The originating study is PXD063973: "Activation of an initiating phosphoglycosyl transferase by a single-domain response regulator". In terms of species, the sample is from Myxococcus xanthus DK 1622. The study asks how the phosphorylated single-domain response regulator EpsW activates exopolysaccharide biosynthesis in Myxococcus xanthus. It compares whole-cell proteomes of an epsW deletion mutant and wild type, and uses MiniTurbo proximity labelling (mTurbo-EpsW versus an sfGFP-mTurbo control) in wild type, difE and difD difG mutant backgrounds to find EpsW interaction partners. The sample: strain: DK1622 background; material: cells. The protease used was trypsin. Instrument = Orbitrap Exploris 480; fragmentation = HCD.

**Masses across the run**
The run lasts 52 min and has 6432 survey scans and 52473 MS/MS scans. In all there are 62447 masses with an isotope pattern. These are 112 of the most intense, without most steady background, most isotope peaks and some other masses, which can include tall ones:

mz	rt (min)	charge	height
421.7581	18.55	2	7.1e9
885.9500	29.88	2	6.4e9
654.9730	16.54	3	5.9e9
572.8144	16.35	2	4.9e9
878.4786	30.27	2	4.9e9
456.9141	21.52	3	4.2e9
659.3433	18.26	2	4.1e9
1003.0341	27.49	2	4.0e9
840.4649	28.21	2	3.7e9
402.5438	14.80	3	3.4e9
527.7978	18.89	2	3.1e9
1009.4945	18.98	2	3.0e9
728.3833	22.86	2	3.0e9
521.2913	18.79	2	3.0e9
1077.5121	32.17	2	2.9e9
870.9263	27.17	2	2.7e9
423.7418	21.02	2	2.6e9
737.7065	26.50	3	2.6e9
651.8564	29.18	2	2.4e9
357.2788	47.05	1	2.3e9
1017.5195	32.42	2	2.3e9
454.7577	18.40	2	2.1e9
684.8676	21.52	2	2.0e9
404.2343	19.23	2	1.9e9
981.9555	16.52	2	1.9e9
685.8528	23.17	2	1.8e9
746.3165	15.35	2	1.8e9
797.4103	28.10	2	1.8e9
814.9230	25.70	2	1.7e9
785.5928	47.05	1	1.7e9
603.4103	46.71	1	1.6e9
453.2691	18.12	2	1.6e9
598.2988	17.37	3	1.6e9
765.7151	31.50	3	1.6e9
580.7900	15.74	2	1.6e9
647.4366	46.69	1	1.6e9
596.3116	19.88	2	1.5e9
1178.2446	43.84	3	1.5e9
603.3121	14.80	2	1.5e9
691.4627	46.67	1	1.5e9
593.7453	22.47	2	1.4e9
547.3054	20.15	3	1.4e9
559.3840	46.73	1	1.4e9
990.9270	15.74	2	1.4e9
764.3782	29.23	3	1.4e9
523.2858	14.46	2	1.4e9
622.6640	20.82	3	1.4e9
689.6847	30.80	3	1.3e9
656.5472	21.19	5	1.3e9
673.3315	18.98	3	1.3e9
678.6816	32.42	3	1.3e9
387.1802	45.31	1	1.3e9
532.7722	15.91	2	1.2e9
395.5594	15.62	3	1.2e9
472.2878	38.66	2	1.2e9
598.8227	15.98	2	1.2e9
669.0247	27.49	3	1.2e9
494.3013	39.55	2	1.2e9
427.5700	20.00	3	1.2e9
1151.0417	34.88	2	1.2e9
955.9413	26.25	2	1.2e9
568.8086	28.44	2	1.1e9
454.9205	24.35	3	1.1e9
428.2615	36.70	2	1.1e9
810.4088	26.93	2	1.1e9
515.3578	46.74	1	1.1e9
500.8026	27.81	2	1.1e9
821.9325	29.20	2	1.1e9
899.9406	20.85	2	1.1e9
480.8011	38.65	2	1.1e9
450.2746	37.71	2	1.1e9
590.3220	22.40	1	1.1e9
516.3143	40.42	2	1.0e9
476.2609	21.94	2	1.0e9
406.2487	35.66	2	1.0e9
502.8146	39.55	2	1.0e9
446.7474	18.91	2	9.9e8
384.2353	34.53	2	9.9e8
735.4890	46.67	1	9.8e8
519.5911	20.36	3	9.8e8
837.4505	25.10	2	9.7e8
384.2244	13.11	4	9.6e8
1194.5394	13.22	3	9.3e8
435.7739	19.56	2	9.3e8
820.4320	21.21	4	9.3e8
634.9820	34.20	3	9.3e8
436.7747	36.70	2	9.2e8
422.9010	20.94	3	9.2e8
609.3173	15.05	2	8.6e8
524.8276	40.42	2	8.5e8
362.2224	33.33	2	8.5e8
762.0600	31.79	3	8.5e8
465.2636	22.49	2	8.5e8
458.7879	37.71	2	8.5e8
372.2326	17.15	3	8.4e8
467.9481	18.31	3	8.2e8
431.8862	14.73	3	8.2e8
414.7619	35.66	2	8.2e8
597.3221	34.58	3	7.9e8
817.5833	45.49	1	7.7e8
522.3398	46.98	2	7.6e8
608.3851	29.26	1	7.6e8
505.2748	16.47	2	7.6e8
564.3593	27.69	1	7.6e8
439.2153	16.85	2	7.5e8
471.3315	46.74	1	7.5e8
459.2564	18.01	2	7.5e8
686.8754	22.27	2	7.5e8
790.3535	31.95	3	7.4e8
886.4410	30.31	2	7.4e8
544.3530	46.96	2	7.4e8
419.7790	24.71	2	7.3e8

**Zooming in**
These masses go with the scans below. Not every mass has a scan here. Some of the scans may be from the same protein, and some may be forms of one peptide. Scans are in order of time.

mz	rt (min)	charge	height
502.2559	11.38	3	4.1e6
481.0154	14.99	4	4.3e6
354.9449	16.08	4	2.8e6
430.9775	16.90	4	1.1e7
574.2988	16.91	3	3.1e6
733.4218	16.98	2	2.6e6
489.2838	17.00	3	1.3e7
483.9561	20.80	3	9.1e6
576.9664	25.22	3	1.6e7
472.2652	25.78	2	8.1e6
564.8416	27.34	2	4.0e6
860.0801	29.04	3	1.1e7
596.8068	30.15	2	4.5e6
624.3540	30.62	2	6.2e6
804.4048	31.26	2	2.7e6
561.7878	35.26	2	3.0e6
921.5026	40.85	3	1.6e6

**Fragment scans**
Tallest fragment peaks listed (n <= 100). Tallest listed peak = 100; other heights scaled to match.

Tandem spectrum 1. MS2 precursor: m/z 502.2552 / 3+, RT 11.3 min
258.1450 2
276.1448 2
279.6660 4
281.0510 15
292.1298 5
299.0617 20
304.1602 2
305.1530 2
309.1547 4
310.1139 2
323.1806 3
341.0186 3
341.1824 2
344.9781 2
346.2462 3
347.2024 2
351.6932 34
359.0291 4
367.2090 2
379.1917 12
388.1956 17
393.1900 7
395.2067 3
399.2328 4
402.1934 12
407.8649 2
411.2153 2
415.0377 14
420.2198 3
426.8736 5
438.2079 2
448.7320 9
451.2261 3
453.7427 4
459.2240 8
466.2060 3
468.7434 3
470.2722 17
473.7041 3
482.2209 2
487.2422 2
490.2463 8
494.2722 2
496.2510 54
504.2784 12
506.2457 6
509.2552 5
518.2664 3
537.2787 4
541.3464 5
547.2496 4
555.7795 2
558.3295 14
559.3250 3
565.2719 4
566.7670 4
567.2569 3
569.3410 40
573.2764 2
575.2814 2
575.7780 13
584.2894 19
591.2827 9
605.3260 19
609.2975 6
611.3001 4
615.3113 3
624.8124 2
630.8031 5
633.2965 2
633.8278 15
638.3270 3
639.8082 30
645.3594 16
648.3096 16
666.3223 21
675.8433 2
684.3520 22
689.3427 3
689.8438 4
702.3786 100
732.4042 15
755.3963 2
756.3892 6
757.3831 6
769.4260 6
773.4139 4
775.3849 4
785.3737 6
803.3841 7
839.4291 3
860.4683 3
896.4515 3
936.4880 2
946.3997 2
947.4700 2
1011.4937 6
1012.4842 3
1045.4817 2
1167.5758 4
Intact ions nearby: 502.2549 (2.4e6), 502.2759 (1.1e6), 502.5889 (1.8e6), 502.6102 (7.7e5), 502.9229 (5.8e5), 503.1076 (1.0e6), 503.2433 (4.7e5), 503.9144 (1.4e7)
Peak identities:
702.3786	y(6)
496.2510	prec-H2O+++
351.6932	y(6)++
684.3520	y(13)++
666.3223	b(7)
605.3260	y(5)
584.2894	y(11)++
648.3096	b(7)-H2O
633.8278	y(12)++
575.7780	y(11)-NH3++
504.2784	y(4)
402.1934	b(8)++
448.7320	y(8)++
591.2827	b(6)-H2O
803.3841	b(8)
393.1900	b(8)-H2O++
609.2975	b(6)
506.2457	y(9)++
785.3737	b(8)-H2O
1011.4937	y(9)
775.3849	a(8)
399.2328	y(3)-H2O
1167.5758	y(11)
638.3270	a(7)
420.2198	y(7)++
839.4291	y(7)
395.2067	b(4)
896.4515	y(8)
411.2153	y(7)-H2O++
494.2722	b(5)
675.8433	y(13)-NH3++
624.8124	y(12)-H2O++
258.1450	TVG internal
555.7795	y(10)++
310.1139	DGH internal
304.1602	y(2)
575.2814	y(11)-H2O++
367.2090	a(4)
305.1530	b(6)++
Possible sequences:
- HTVGVDGHPTSIER: very high, 99%
Source protein: Conserved domain protein (MXAN_1034, Q1DDH8)

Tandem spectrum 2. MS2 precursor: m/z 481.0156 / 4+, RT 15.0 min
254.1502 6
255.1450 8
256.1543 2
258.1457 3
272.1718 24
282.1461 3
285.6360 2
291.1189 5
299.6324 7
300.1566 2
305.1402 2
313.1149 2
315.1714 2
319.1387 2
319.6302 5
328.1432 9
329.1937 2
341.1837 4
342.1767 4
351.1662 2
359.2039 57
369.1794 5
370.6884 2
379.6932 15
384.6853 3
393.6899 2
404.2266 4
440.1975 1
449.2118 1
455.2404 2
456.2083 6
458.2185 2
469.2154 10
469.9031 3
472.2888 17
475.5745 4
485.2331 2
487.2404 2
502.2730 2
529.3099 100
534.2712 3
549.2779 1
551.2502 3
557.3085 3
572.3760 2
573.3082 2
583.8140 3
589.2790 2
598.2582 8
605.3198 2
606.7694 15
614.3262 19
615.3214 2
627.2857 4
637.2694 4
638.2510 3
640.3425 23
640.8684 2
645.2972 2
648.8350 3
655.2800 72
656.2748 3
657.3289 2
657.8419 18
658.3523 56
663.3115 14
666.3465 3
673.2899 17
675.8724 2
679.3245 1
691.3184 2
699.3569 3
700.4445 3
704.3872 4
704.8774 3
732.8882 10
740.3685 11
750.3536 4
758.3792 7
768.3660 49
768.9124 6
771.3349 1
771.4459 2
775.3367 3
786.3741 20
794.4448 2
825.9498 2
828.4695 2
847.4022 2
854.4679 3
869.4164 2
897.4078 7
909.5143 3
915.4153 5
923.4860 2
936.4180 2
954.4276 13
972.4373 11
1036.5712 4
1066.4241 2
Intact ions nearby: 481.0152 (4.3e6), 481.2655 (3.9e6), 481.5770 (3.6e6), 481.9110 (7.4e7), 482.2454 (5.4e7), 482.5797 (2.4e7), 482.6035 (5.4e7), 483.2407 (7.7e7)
Peak identities: -
Possible sequences: unidentified
Some peaks fit a peptide that may have been co-isolated: ESNREGLEGISPR, charge 3, m/z 481.91; its peaks: y(2) 272.1718, y(3) 359.2039, y(4) 472.2888, y(5) 529.3099, y(6) 658.3523, b(6) 673.2899, b(7) 786.3741, b(8) 915.4153, b(9) 972.4373

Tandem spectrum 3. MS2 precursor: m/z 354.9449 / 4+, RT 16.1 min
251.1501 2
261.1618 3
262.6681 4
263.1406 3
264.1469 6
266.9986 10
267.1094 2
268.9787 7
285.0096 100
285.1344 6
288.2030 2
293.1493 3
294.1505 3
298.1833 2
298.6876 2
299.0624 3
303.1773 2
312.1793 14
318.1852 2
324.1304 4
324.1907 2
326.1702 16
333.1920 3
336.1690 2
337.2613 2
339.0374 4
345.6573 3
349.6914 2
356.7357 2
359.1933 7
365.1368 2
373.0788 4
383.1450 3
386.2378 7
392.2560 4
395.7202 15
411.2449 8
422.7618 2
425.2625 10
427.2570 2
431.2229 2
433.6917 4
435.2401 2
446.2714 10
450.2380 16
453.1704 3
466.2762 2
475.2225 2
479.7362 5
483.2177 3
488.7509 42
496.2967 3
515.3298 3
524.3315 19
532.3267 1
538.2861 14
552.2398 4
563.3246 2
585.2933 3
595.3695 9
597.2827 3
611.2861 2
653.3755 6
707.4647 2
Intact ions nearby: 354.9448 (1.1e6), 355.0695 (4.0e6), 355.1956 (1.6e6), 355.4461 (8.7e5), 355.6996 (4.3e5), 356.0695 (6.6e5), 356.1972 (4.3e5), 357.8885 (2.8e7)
Peak identities:
488.7509	y(8)++
524.3315	y(4)
326.1702	y(8)+++
395.7202	y(6)++
538.2861	y(9)++
312.1793	y(2)
425.2625	y(3)
359.1933	y(9)+++
653.3755	y(5)
264.1469	y(6)+++
324.1304	GEH internal
262.6681	y(4)++
453.1704	GEHE internal
324.1907	b(3)-H2O
318.1852	y(5)-H2O++
Possible sequences:
- EVLVGEHEVLHR: very high, 99%
Source protein: Conserved domain protein (MXAN_1034, Q1DDH8)

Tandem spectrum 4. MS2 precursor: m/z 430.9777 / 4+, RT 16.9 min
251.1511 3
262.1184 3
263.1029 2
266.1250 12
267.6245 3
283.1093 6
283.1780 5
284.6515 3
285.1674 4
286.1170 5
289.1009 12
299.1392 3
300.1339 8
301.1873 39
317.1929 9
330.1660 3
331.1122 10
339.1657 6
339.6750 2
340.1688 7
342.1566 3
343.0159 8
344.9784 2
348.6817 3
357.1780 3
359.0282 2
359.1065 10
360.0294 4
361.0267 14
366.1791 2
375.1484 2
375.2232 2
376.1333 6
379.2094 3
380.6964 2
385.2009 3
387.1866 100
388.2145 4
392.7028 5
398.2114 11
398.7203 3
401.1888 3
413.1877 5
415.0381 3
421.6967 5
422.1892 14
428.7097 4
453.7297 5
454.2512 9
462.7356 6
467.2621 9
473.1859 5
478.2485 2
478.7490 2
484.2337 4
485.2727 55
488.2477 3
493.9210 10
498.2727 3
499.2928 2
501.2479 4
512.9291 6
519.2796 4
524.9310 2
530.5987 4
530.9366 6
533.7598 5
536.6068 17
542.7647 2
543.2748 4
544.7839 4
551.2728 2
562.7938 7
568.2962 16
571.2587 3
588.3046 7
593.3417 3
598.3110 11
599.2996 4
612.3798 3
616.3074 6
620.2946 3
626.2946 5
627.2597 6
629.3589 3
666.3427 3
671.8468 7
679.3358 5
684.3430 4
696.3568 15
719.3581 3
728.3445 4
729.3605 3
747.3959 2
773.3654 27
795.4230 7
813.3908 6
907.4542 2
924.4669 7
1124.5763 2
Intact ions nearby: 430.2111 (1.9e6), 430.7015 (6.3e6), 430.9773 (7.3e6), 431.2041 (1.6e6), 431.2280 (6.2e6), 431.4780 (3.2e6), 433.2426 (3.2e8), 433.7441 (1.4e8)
Peak identities:
536.6068	y(15)+++
568.2962	y(5)
696.3568	y(6)
266.1250	AGH internal
398.2114	y(7)++
598.3110	y(11)++
493.9210	y(13)+++
454.2512	y(4)
317.1929	y(3)
795.4230	y(7)
671.8468	y(12)++
340.1688	y(6)-NH3++
924.4669	y(8)
562.7938	y(10)++
339.1657	EVQ-H2O internal
512.9291	y(14)+++
462.7356	y(8)++
453.7297	y(8)-H2O++
679.3358	y(6)-NH3
519.2796	y(9)++
684.3430	b(7)
379.2094	b(4)
729.3605	b(14)-H2O++
348.6817	y(6)++
284.6515	y(5)++
330.1660	SLE internal
666.3427	b(7)-H2O
342.1566	GHF internal
357.1780	EVQ internal
551.2728	y(5)-NH3
1124.5763	y(10)
Possible sequences:
- LAGHFASLEVQNHAAR: very high, 99%
Source protein: Cytochrome c oxidase, subunit III (coxC, Q1CZF0)

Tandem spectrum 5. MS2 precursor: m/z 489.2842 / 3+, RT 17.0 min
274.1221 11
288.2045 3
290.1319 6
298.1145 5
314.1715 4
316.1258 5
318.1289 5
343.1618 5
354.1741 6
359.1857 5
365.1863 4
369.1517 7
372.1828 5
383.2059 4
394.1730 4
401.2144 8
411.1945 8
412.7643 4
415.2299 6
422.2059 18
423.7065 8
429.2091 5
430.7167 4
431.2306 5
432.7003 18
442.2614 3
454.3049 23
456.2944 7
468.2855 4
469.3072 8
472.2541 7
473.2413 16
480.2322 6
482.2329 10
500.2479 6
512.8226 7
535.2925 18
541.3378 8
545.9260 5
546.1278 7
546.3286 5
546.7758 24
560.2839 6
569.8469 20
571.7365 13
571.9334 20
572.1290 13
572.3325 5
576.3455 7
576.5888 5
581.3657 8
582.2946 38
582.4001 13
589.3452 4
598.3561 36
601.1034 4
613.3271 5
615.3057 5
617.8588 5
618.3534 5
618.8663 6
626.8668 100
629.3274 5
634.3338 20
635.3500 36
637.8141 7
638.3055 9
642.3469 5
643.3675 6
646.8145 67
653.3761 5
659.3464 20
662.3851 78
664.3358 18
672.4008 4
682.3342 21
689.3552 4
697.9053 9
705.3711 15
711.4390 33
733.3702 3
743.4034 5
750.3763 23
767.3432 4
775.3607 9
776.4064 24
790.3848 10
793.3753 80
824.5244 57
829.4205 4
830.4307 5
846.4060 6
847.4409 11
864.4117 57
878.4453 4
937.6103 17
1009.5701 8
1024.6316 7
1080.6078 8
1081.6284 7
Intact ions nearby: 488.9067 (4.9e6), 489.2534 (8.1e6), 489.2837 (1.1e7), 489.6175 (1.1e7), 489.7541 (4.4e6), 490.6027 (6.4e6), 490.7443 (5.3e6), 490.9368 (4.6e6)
Peak identities:
626.8668	y(13)++
662.3851	y(14)++
824.5244	y(7)
598.3561	y(12)++
711.4390	y(6)
454.3049	y(4)
569.8469	y(11)++
937.6103	y(8)
582.4001	y(5)
697.9053	y(15)++
541.3378	y(10)++
469.3072	y(8)++
1024.6316	y(9)
512.8226	y(9)++
653.3761	y(14)-H2O++
618.3534	y(13)-NH3++
617.8588	y(13)-H2O++
412.7643	y(7)++
468.2855	IEKP internal
589.3452	y(12)-H2O++
Possible sequences:
- AAAGGGGSIIEKPLPK: very high, 99%
Source protein: NAD-dependent epimerase/dehydratase family protein (MXAN_3506, Q1D6M3)

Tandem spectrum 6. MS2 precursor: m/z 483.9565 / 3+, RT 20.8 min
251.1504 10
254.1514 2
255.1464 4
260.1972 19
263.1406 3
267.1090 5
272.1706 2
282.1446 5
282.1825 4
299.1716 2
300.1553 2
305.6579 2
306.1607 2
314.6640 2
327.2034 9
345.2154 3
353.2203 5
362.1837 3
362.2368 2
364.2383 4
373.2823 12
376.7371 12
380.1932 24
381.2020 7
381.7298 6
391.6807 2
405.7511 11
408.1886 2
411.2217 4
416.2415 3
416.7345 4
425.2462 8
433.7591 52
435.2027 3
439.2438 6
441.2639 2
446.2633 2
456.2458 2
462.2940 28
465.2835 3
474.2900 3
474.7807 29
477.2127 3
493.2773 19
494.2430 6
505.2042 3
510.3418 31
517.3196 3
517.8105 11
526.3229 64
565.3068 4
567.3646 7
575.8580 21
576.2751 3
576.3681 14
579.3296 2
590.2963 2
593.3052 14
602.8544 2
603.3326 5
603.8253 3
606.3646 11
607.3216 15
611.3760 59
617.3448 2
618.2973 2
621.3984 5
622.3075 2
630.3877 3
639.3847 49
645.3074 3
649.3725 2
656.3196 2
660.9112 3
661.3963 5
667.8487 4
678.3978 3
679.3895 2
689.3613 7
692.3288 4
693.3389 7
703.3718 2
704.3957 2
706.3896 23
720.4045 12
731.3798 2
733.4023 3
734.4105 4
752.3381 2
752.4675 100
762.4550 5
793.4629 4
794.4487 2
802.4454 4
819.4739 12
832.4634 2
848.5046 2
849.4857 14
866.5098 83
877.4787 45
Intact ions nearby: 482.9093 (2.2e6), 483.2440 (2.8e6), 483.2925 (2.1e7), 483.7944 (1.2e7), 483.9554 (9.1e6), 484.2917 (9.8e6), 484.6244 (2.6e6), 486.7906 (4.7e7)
Peak identities:
526.3229	y(9)++
611.3760	y(11)++
462.2940	y(8)++
575.8580	y(10)++
517.8105	y(9)-NH3++
405.7511	y(7)++
567.3646	y(5)
282.1446	b(3)-H2O
793.4629	y(7)-NH3
255.1464	y(2)-NH3
660.9112	y(12)++
517.3196	y(9)-H2O++
299.1716	AVQ internal
272.1706	y(2)
300.1553	b(3)
362.2368	y(6)++
Possible sequences:
- EVAVQLSRPVVPR: very high, 99%
Source protein: Lipoprotein (MXAN_5297, Q1D1M5)

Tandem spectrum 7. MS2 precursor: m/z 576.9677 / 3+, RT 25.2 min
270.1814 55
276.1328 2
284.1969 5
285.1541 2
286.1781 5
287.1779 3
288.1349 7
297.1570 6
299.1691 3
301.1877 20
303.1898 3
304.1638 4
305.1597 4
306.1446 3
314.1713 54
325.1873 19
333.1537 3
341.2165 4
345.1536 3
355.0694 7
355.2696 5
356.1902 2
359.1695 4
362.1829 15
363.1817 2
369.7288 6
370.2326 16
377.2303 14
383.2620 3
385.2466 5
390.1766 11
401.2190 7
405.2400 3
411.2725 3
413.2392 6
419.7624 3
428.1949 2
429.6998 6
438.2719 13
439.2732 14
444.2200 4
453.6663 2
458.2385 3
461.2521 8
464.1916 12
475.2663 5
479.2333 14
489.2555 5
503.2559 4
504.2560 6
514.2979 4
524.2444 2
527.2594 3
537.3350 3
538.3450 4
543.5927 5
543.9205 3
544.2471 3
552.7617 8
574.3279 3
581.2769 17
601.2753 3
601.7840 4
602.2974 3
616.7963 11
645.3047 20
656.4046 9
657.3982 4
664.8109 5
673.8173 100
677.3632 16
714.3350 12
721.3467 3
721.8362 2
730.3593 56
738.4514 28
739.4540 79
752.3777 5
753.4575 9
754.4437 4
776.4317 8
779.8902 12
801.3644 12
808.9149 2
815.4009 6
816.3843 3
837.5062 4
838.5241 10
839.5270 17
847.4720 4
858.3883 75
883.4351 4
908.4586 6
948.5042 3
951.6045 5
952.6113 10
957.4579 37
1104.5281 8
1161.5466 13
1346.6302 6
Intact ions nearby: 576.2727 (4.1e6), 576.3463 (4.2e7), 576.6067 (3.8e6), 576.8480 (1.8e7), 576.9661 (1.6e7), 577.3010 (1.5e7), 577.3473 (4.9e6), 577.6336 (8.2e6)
Peak identities:
673.8173	y(13)++
858.3883	y(7)
730.3593	y(14)++
270.1814	b(3)
957.4579	y(8)
645.3047	y(12)++
581.2769	y(10)++
479.2333	y(8)++
1161.5466	y(10)
779.8902	y(15)++
801.3644	y(6)
464.1916	y(3)
714.3350	y(5)
616.7963	y(11)++
552.7617	y(9)++
1104.5281	y(9)
815.4009	y(16)++
429.6998	y(7)++
1346.6302	y(13)
664.8109	y(13)-H2O++
284.1969	AVL internal
355.2696	a(4)
304.1638	y(2)
341.2165	AVLG internal
544.2471	y(9)-NH3++
721.3467	y(14)-H2O++
333.1537	GAGF internal
383.2620	b(4)
299.1691	LGGA internal
721.8362	y(14)-NH3++
276.1328	AGF internal
Possible sequences:
- VAVLGGAGFVGSHLC[Carbamidomethyl]ER: very high, 99%
Source protein: NAD-dependent epimerase/dehydratase family protein (MXAN_3506, Q1D6M3)
Further peaks fit a co-eluting peptide: AEIVPVQIPGK, charge 2, m/z 575.84; its peaks: y(3) 301.1877, b(3) 314.1713, b(4) 413.2392, y(7) 738.4514

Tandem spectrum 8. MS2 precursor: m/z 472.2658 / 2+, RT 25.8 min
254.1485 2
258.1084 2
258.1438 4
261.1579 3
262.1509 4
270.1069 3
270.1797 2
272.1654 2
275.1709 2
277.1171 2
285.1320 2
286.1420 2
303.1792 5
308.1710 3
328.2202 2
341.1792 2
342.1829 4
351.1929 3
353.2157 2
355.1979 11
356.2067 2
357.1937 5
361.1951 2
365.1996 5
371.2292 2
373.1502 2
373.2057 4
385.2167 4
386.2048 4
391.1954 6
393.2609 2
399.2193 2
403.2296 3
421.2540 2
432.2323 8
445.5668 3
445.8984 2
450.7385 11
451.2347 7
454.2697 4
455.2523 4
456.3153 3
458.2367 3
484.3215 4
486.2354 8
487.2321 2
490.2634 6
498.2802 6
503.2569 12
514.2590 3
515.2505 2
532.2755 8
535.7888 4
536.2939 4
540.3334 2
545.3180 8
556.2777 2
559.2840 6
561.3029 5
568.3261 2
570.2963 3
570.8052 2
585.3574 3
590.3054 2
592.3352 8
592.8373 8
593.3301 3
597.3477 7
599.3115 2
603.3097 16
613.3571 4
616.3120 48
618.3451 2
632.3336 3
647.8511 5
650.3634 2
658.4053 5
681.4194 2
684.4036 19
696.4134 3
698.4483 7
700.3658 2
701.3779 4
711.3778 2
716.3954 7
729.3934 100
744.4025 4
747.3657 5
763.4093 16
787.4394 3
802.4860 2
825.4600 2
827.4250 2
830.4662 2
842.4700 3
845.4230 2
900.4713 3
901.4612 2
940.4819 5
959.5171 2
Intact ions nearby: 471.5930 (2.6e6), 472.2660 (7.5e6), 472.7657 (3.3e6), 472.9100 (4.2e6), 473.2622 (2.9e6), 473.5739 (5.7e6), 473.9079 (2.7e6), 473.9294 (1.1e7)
Peak identities:
729.3934	y(6)
616.3120	y(5)
355.1979	y(3)-H2O
486.2354	LGWE internal
559.2840	y(4)
357.1937	LGW internal
365.1996	y(6)++
373.2057	y(3)
842.4700	y(7)
700.3658	b(6)
373.1502	GWE internal
328.2202	b(3)
711.3778	y(6)-H2O
825.4600	y(7)-NH3
Possible sequences:
- TLLGWEPK: very high, 99%
Source protein: NAD-dependent epimerase/dehydratase family protein (MXAN_3506, Q1D6M3)
Further peaks fit a co-eluting peptide: LKTILELAEQQK, charge 3, m/z 471.95; its peaks: y(2) 275.1709, y(3) 403.2296, b(4) 456.3153, y(5) 603.3097, y(6) 716.3954

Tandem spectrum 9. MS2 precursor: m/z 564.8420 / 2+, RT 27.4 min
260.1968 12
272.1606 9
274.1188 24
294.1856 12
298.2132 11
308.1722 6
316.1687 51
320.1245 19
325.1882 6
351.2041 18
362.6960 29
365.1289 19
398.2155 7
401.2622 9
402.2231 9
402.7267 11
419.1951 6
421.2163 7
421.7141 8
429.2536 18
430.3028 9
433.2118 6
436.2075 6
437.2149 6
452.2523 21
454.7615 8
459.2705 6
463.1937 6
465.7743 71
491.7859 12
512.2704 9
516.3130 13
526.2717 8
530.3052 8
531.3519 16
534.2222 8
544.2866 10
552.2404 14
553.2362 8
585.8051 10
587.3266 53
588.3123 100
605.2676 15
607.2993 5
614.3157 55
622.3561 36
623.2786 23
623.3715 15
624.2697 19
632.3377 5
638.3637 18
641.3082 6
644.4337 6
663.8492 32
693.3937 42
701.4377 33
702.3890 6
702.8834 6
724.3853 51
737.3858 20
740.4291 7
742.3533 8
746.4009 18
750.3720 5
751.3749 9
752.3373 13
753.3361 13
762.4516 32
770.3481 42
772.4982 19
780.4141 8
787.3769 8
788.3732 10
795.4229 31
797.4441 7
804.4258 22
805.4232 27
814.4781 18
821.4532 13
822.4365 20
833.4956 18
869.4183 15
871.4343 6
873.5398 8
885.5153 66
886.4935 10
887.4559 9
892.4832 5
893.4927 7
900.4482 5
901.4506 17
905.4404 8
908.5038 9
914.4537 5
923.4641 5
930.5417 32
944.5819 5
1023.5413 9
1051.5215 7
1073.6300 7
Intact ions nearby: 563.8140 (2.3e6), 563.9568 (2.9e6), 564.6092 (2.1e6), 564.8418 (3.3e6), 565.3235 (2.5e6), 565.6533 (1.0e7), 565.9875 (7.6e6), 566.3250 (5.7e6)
Peak identities:
465.7743	y(9)++
930.5417	y(9)
762.4516	y(7)
833.4956	y(8)
516.3130	y(5)
260.1968	y(2)
Possible sequences:
- VVPAFVGQALK: high, 90%
Source protein: NAD-dependent epimerase/dehydratase family protein (MXAN_3506, Q1D6M3)
Further peaks fit a co-eluting peptide: EDVHAAFVQAGLTGFK, charge 3, m/z 563.96; its peaks: y(3) 351.2041, y(4) 452.2523, b(5) 552.2404, y(6) 622.3561, b(6) 623.2786, y(7) 693.3937, b(7) 770.3481, y(8) 821.4532, b(8) 869.4183

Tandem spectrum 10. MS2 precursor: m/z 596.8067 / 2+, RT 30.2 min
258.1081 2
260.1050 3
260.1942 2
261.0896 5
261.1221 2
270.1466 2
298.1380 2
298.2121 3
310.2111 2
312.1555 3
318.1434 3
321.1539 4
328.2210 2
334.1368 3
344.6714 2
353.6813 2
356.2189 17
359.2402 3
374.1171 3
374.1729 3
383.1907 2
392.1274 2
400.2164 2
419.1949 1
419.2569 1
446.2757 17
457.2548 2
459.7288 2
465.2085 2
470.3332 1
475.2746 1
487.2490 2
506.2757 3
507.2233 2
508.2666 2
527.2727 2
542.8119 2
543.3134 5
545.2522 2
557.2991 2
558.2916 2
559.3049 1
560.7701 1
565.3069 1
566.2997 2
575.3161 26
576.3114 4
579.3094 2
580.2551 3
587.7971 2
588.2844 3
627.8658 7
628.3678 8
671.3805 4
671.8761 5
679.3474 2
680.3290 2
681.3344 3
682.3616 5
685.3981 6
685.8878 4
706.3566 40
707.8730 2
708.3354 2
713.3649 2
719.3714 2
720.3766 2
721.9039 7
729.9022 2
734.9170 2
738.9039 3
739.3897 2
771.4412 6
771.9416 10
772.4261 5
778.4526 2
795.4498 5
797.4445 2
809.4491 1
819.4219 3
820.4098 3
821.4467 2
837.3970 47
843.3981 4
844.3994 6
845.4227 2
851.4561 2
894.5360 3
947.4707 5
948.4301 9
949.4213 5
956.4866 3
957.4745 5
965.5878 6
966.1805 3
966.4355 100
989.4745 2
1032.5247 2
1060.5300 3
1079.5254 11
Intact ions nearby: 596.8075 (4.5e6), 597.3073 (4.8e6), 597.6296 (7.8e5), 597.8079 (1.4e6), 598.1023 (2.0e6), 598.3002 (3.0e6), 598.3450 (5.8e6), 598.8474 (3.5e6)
Peak identities:
966.4355	y(8)
837.3970	y(7)
706.3566	y(6)
575.3161	y(5)
446.2757	y(4)
356.2189	b(3)
1079.5254	y(9)
948.4301	y(8)-H2O
261.0896	EM internal
949.4213	y(8)-NH3
359.2402	y(3)
374.1729	LEM internal
587.7971	prec-H2O++
328.2210	a(3)
557.2991	y(5)-H2O
353.6813	y(6)++
558.2916	y(5)-NH3
Possible sequences:
- LLEMMESLAR: very high, 99%
Source protein: Conserved domain protein (MXAN_1034, Q1DDH8)

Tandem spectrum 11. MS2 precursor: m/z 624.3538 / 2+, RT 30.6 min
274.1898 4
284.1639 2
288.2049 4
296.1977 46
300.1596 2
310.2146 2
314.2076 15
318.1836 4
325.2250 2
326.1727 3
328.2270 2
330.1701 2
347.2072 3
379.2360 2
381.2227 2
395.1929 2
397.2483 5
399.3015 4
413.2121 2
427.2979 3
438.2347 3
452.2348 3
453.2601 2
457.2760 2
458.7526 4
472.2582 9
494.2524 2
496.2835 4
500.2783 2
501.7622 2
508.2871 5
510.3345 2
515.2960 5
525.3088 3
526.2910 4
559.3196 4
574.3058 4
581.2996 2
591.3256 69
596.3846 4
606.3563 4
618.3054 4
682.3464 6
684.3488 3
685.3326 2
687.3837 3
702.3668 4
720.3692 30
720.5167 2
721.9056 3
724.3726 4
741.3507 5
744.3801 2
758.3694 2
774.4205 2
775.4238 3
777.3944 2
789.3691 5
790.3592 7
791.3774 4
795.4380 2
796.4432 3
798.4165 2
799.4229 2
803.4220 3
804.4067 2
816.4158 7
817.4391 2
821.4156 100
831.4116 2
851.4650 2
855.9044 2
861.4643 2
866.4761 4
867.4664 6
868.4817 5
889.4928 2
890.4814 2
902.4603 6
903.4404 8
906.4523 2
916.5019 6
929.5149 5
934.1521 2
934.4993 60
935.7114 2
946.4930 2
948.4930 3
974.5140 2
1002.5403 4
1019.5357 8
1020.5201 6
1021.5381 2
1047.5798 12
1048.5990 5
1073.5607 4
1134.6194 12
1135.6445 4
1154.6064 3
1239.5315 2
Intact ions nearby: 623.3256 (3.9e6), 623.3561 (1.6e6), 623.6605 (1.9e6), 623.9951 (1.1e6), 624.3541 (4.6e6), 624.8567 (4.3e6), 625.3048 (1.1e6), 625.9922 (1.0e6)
Peak identities:
821.4156	y(7)
591.3256	y(5)
934.4993	y(8)
296.1977	b(3)-H2O
720.3692	y(6)
314.2076	b(3)
1047.5798	y(9)
1134.6194	y(10)
515.2960	y(9)-H2O++
458.7526	y(8)-H2O++
347.2072	y(3)
510.3345	b(5)-H2O
Possible sequences:
- LSILTEPFATR: very high, 99%
Source protein: Conserved domain protein (MXAN_1034, Q1DDH8)

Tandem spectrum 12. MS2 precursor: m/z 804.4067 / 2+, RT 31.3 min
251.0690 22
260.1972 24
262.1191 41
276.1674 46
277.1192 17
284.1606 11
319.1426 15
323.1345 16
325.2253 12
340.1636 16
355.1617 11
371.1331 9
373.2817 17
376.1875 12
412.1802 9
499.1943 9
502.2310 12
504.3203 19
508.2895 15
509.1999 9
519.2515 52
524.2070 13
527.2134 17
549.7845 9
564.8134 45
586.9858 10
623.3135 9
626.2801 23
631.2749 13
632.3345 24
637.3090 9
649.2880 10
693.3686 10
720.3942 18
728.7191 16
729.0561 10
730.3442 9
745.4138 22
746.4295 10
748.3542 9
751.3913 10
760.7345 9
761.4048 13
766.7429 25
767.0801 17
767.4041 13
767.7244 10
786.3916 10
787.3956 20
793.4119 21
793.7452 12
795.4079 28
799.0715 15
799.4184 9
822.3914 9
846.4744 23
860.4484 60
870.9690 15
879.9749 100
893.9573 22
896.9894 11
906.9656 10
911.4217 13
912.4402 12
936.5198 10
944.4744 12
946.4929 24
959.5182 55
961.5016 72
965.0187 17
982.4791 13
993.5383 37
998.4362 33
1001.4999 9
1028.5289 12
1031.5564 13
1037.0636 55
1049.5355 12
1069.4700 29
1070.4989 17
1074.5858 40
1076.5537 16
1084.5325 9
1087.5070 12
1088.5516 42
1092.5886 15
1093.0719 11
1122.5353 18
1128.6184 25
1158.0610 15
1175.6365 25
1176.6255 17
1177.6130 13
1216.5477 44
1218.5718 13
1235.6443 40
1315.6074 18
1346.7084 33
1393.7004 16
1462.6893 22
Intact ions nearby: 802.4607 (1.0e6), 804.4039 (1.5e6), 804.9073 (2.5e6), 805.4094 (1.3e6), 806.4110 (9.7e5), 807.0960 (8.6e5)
Peak identities:
860.4484	y(8)
959.5182	y(9)
519.2515	y(5)
276.1674	y(2)
1088.5516	y(10)
1235.6443	y(11)
795.4079	prec-H2O++
632.3345	y(6)
745.4138	y(7)
1393.7004	y(13)
631.2749	b(6)-H2O
502.2310	b(5)-H2O
376.1875	FEV internal
355.1617	b(4)-H2O
649.2880	b(6)
730.3442	b(7)-H2O
748.3542	b(7)
Possible sequences:
- VDGTFEVDLLGADTR: high, 90%
Source protein: Lipoprotein (MXAN_5297, Q1D1M5)

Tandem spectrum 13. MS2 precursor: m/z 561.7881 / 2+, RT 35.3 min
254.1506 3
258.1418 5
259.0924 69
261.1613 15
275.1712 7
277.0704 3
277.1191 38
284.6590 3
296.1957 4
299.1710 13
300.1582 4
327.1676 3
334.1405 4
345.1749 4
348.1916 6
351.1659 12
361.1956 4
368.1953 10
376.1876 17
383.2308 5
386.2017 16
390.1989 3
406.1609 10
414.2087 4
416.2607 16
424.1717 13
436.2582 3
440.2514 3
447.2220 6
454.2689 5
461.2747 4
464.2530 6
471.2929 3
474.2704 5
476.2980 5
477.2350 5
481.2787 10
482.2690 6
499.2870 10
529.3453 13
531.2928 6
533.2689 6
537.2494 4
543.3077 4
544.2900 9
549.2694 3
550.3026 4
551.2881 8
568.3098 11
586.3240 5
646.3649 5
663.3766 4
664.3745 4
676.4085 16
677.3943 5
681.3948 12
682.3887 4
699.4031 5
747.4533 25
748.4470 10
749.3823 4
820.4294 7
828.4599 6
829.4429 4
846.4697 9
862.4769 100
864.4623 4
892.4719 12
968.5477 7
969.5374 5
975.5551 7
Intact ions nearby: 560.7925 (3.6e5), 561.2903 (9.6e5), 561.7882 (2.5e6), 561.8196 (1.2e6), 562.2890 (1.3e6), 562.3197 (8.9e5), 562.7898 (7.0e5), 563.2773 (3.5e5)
Peak identities:
259.0924	y(2)-H2O
386.2017	b(4)
299.1710	LGQ internal
424.1717	y(3)
681.3948	b(7)-H2O
568.3098	b(6)-H2O
368.1953	b(4)-H2O
481.2787	b(5)-H2O
499.2870	b(5)
406.1609	y(3)-H2O
846.4697	b(8)
348.1916	SLF internal
828.4599	b(8)-H2O
699.4031	b(7)
258.1418	b(3)
477.2350	SLFE internal
586.3240	b(6)
829.4429	b(8)-NH3
537.2494	y(4)
461.2747	LSLF internal
471.2929	a(5)
390.1989	LFE internal
Possible sequences:
- SLGQLSLFEE: very high, 99%
Source protein: Lipoprotein (MXAN_5297, Q1D1M5)
Further peaks fit a co-eluting peptide: FIDAFLGLAR, charge 2, m/z 561.82; its peaks: b(2) 261.1613, b(3) 376.1876, y(4) 416.2607, b(4) 447.2220, y(5) 529.3453, y(6) 676.4085, y(7) 747.4533, y(8) 862.4769, y(9) 975.5551

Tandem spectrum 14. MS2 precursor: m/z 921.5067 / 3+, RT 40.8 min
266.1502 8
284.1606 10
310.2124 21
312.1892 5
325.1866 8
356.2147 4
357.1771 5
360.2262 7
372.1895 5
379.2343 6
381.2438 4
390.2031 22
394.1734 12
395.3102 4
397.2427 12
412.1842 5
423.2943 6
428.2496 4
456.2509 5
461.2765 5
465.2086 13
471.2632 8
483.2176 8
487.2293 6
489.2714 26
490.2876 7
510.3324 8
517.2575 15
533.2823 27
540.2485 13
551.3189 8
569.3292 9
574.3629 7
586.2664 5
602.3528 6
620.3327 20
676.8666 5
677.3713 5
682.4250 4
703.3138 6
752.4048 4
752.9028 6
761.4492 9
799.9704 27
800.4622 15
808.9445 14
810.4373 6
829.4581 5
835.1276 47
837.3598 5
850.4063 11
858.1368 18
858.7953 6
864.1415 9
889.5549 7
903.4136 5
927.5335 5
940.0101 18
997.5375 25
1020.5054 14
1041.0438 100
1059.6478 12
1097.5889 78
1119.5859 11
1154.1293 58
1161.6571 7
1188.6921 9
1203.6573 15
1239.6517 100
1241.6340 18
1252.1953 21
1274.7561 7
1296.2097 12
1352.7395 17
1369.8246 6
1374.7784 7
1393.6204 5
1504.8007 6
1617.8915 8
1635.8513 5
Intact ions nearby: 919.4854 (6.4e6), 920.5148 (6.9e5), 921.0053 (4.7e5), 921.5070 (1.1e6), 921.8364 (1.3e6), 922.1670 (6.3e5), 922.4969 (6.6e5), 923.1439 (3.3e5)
Peak identities:
1041.0438	y(19)++
1097.5889	y(20)++
1154.1293	y(21)++
835.1276	y(23)+++
997.5375	y(18)++
310.2124	PVL internal
1252.1953	y(23)++
940.0101	y(17)++
1203.6573	y(22)++
808.9445	y(15)++
397.2427	SPVL internal
1059.6478	y(10)
284.1606	SPV internal
864.1415	y(24)+++
569.3292	b(6)
761.4492	y(7)
1188.6921	y(11)
510.3324	PVLLS internal
551.3189	b(6)-H2O
266.1502	SPV-H2O internal
889.5549	y(8)
1374.7784	y(13)
423.2943	PVLL internal
752.9028	y(14)++ iso1
456.2509	b(5)
357.1771	b(4)
428.2496	a(5)
752.4048	y(14)++
682.4250	b(7)
Possible sequences:
- ATSPVLLSDYVLEDAEGLKASIITTR: high, 90%
Source protein: Lipoprotein (MXAN_5297, Q1D1M5)

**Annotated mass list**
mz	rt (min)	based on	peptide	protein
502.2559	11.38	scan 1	HTVGVDGHPTSIER	Conserved domain protein (Q1DDH8)
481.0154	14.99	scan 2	unknown	-
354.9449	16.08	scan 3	EVLVGEHEVLHR	Conserved domain protein (Q1DDH8)
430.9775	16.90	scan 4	LAGHFASLEVQNHAAR	coxC
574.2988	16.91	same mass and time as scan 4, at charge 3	LAGHFASLEVQNHAAR	coxC
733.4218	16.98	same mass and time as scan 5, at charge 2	AAAGGGGSIIEKPLPK	NAD-dependent epimerase/dehydratase family protein (Q1D6M3)
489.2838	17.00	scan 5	AAAGGGGSIIEKPLPK	NAD-dependent epimerase/dehydratase family protein (Q1D6M3)
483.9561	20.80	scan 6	EVAVQLSRPVVPR	Lipoprotein (Q1D1M5)
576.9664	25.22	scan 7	VAVLGGAGFVGSHLC[Carbamidomethyl]ER	NAD-dependent epimerase/dehydratase family protein (Q1D6M3)
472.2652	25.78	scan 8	TLLGWEPK	NAD-dependent epimerase/dehydratase family protein (Q1D6M3)
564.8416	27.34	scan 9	VVPAFVGQALK	NAD-dependent epimerase/dehydratase family protein (Q1D6M3)
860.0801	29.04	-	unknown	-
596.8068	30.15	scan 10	LLEMMESLAR	Conserved domain protein (Q1DDH8)
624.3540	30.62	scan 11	LSILTEPFATR	Conserved domain protein (Q1DDH8)
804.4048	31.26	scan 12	VDGTFEVDLLGADTR	Lipoprotein (Q1D1M5)
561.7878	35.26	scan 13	SLGQLSLFEE	Lipoprotein (Q1D1M5)
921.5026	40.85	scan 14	ATSPVLLSDYVLEDAEGLKASIITTR	Lipoprotein (Q1D1M5)

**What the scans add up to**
- Scans 1, 3, 10 and 11: 4 peptides of Conserved domain protein (MXAN_1034, Q1DDH8). These scans cover residues 14-25, 58-71, 118-127 and 195-205 of its 222 residues.
- Scans 5, 7, 8 and 9: 4 peptides of NAD-dependent epimerase/dehydratase family protein (MXAN_3506, Q1D6M3). These scans cover residues 6-22, 191-201, 258-273 and 288-295 of its 319 residues.
- Scans 6, 12, 13 and 14: 4 peptides of Lipoprotein (MXAN_5297, Q1D1M5). These scans cover residues 61-75, 164-189, 251-263 and 334-343 of its 343 residues.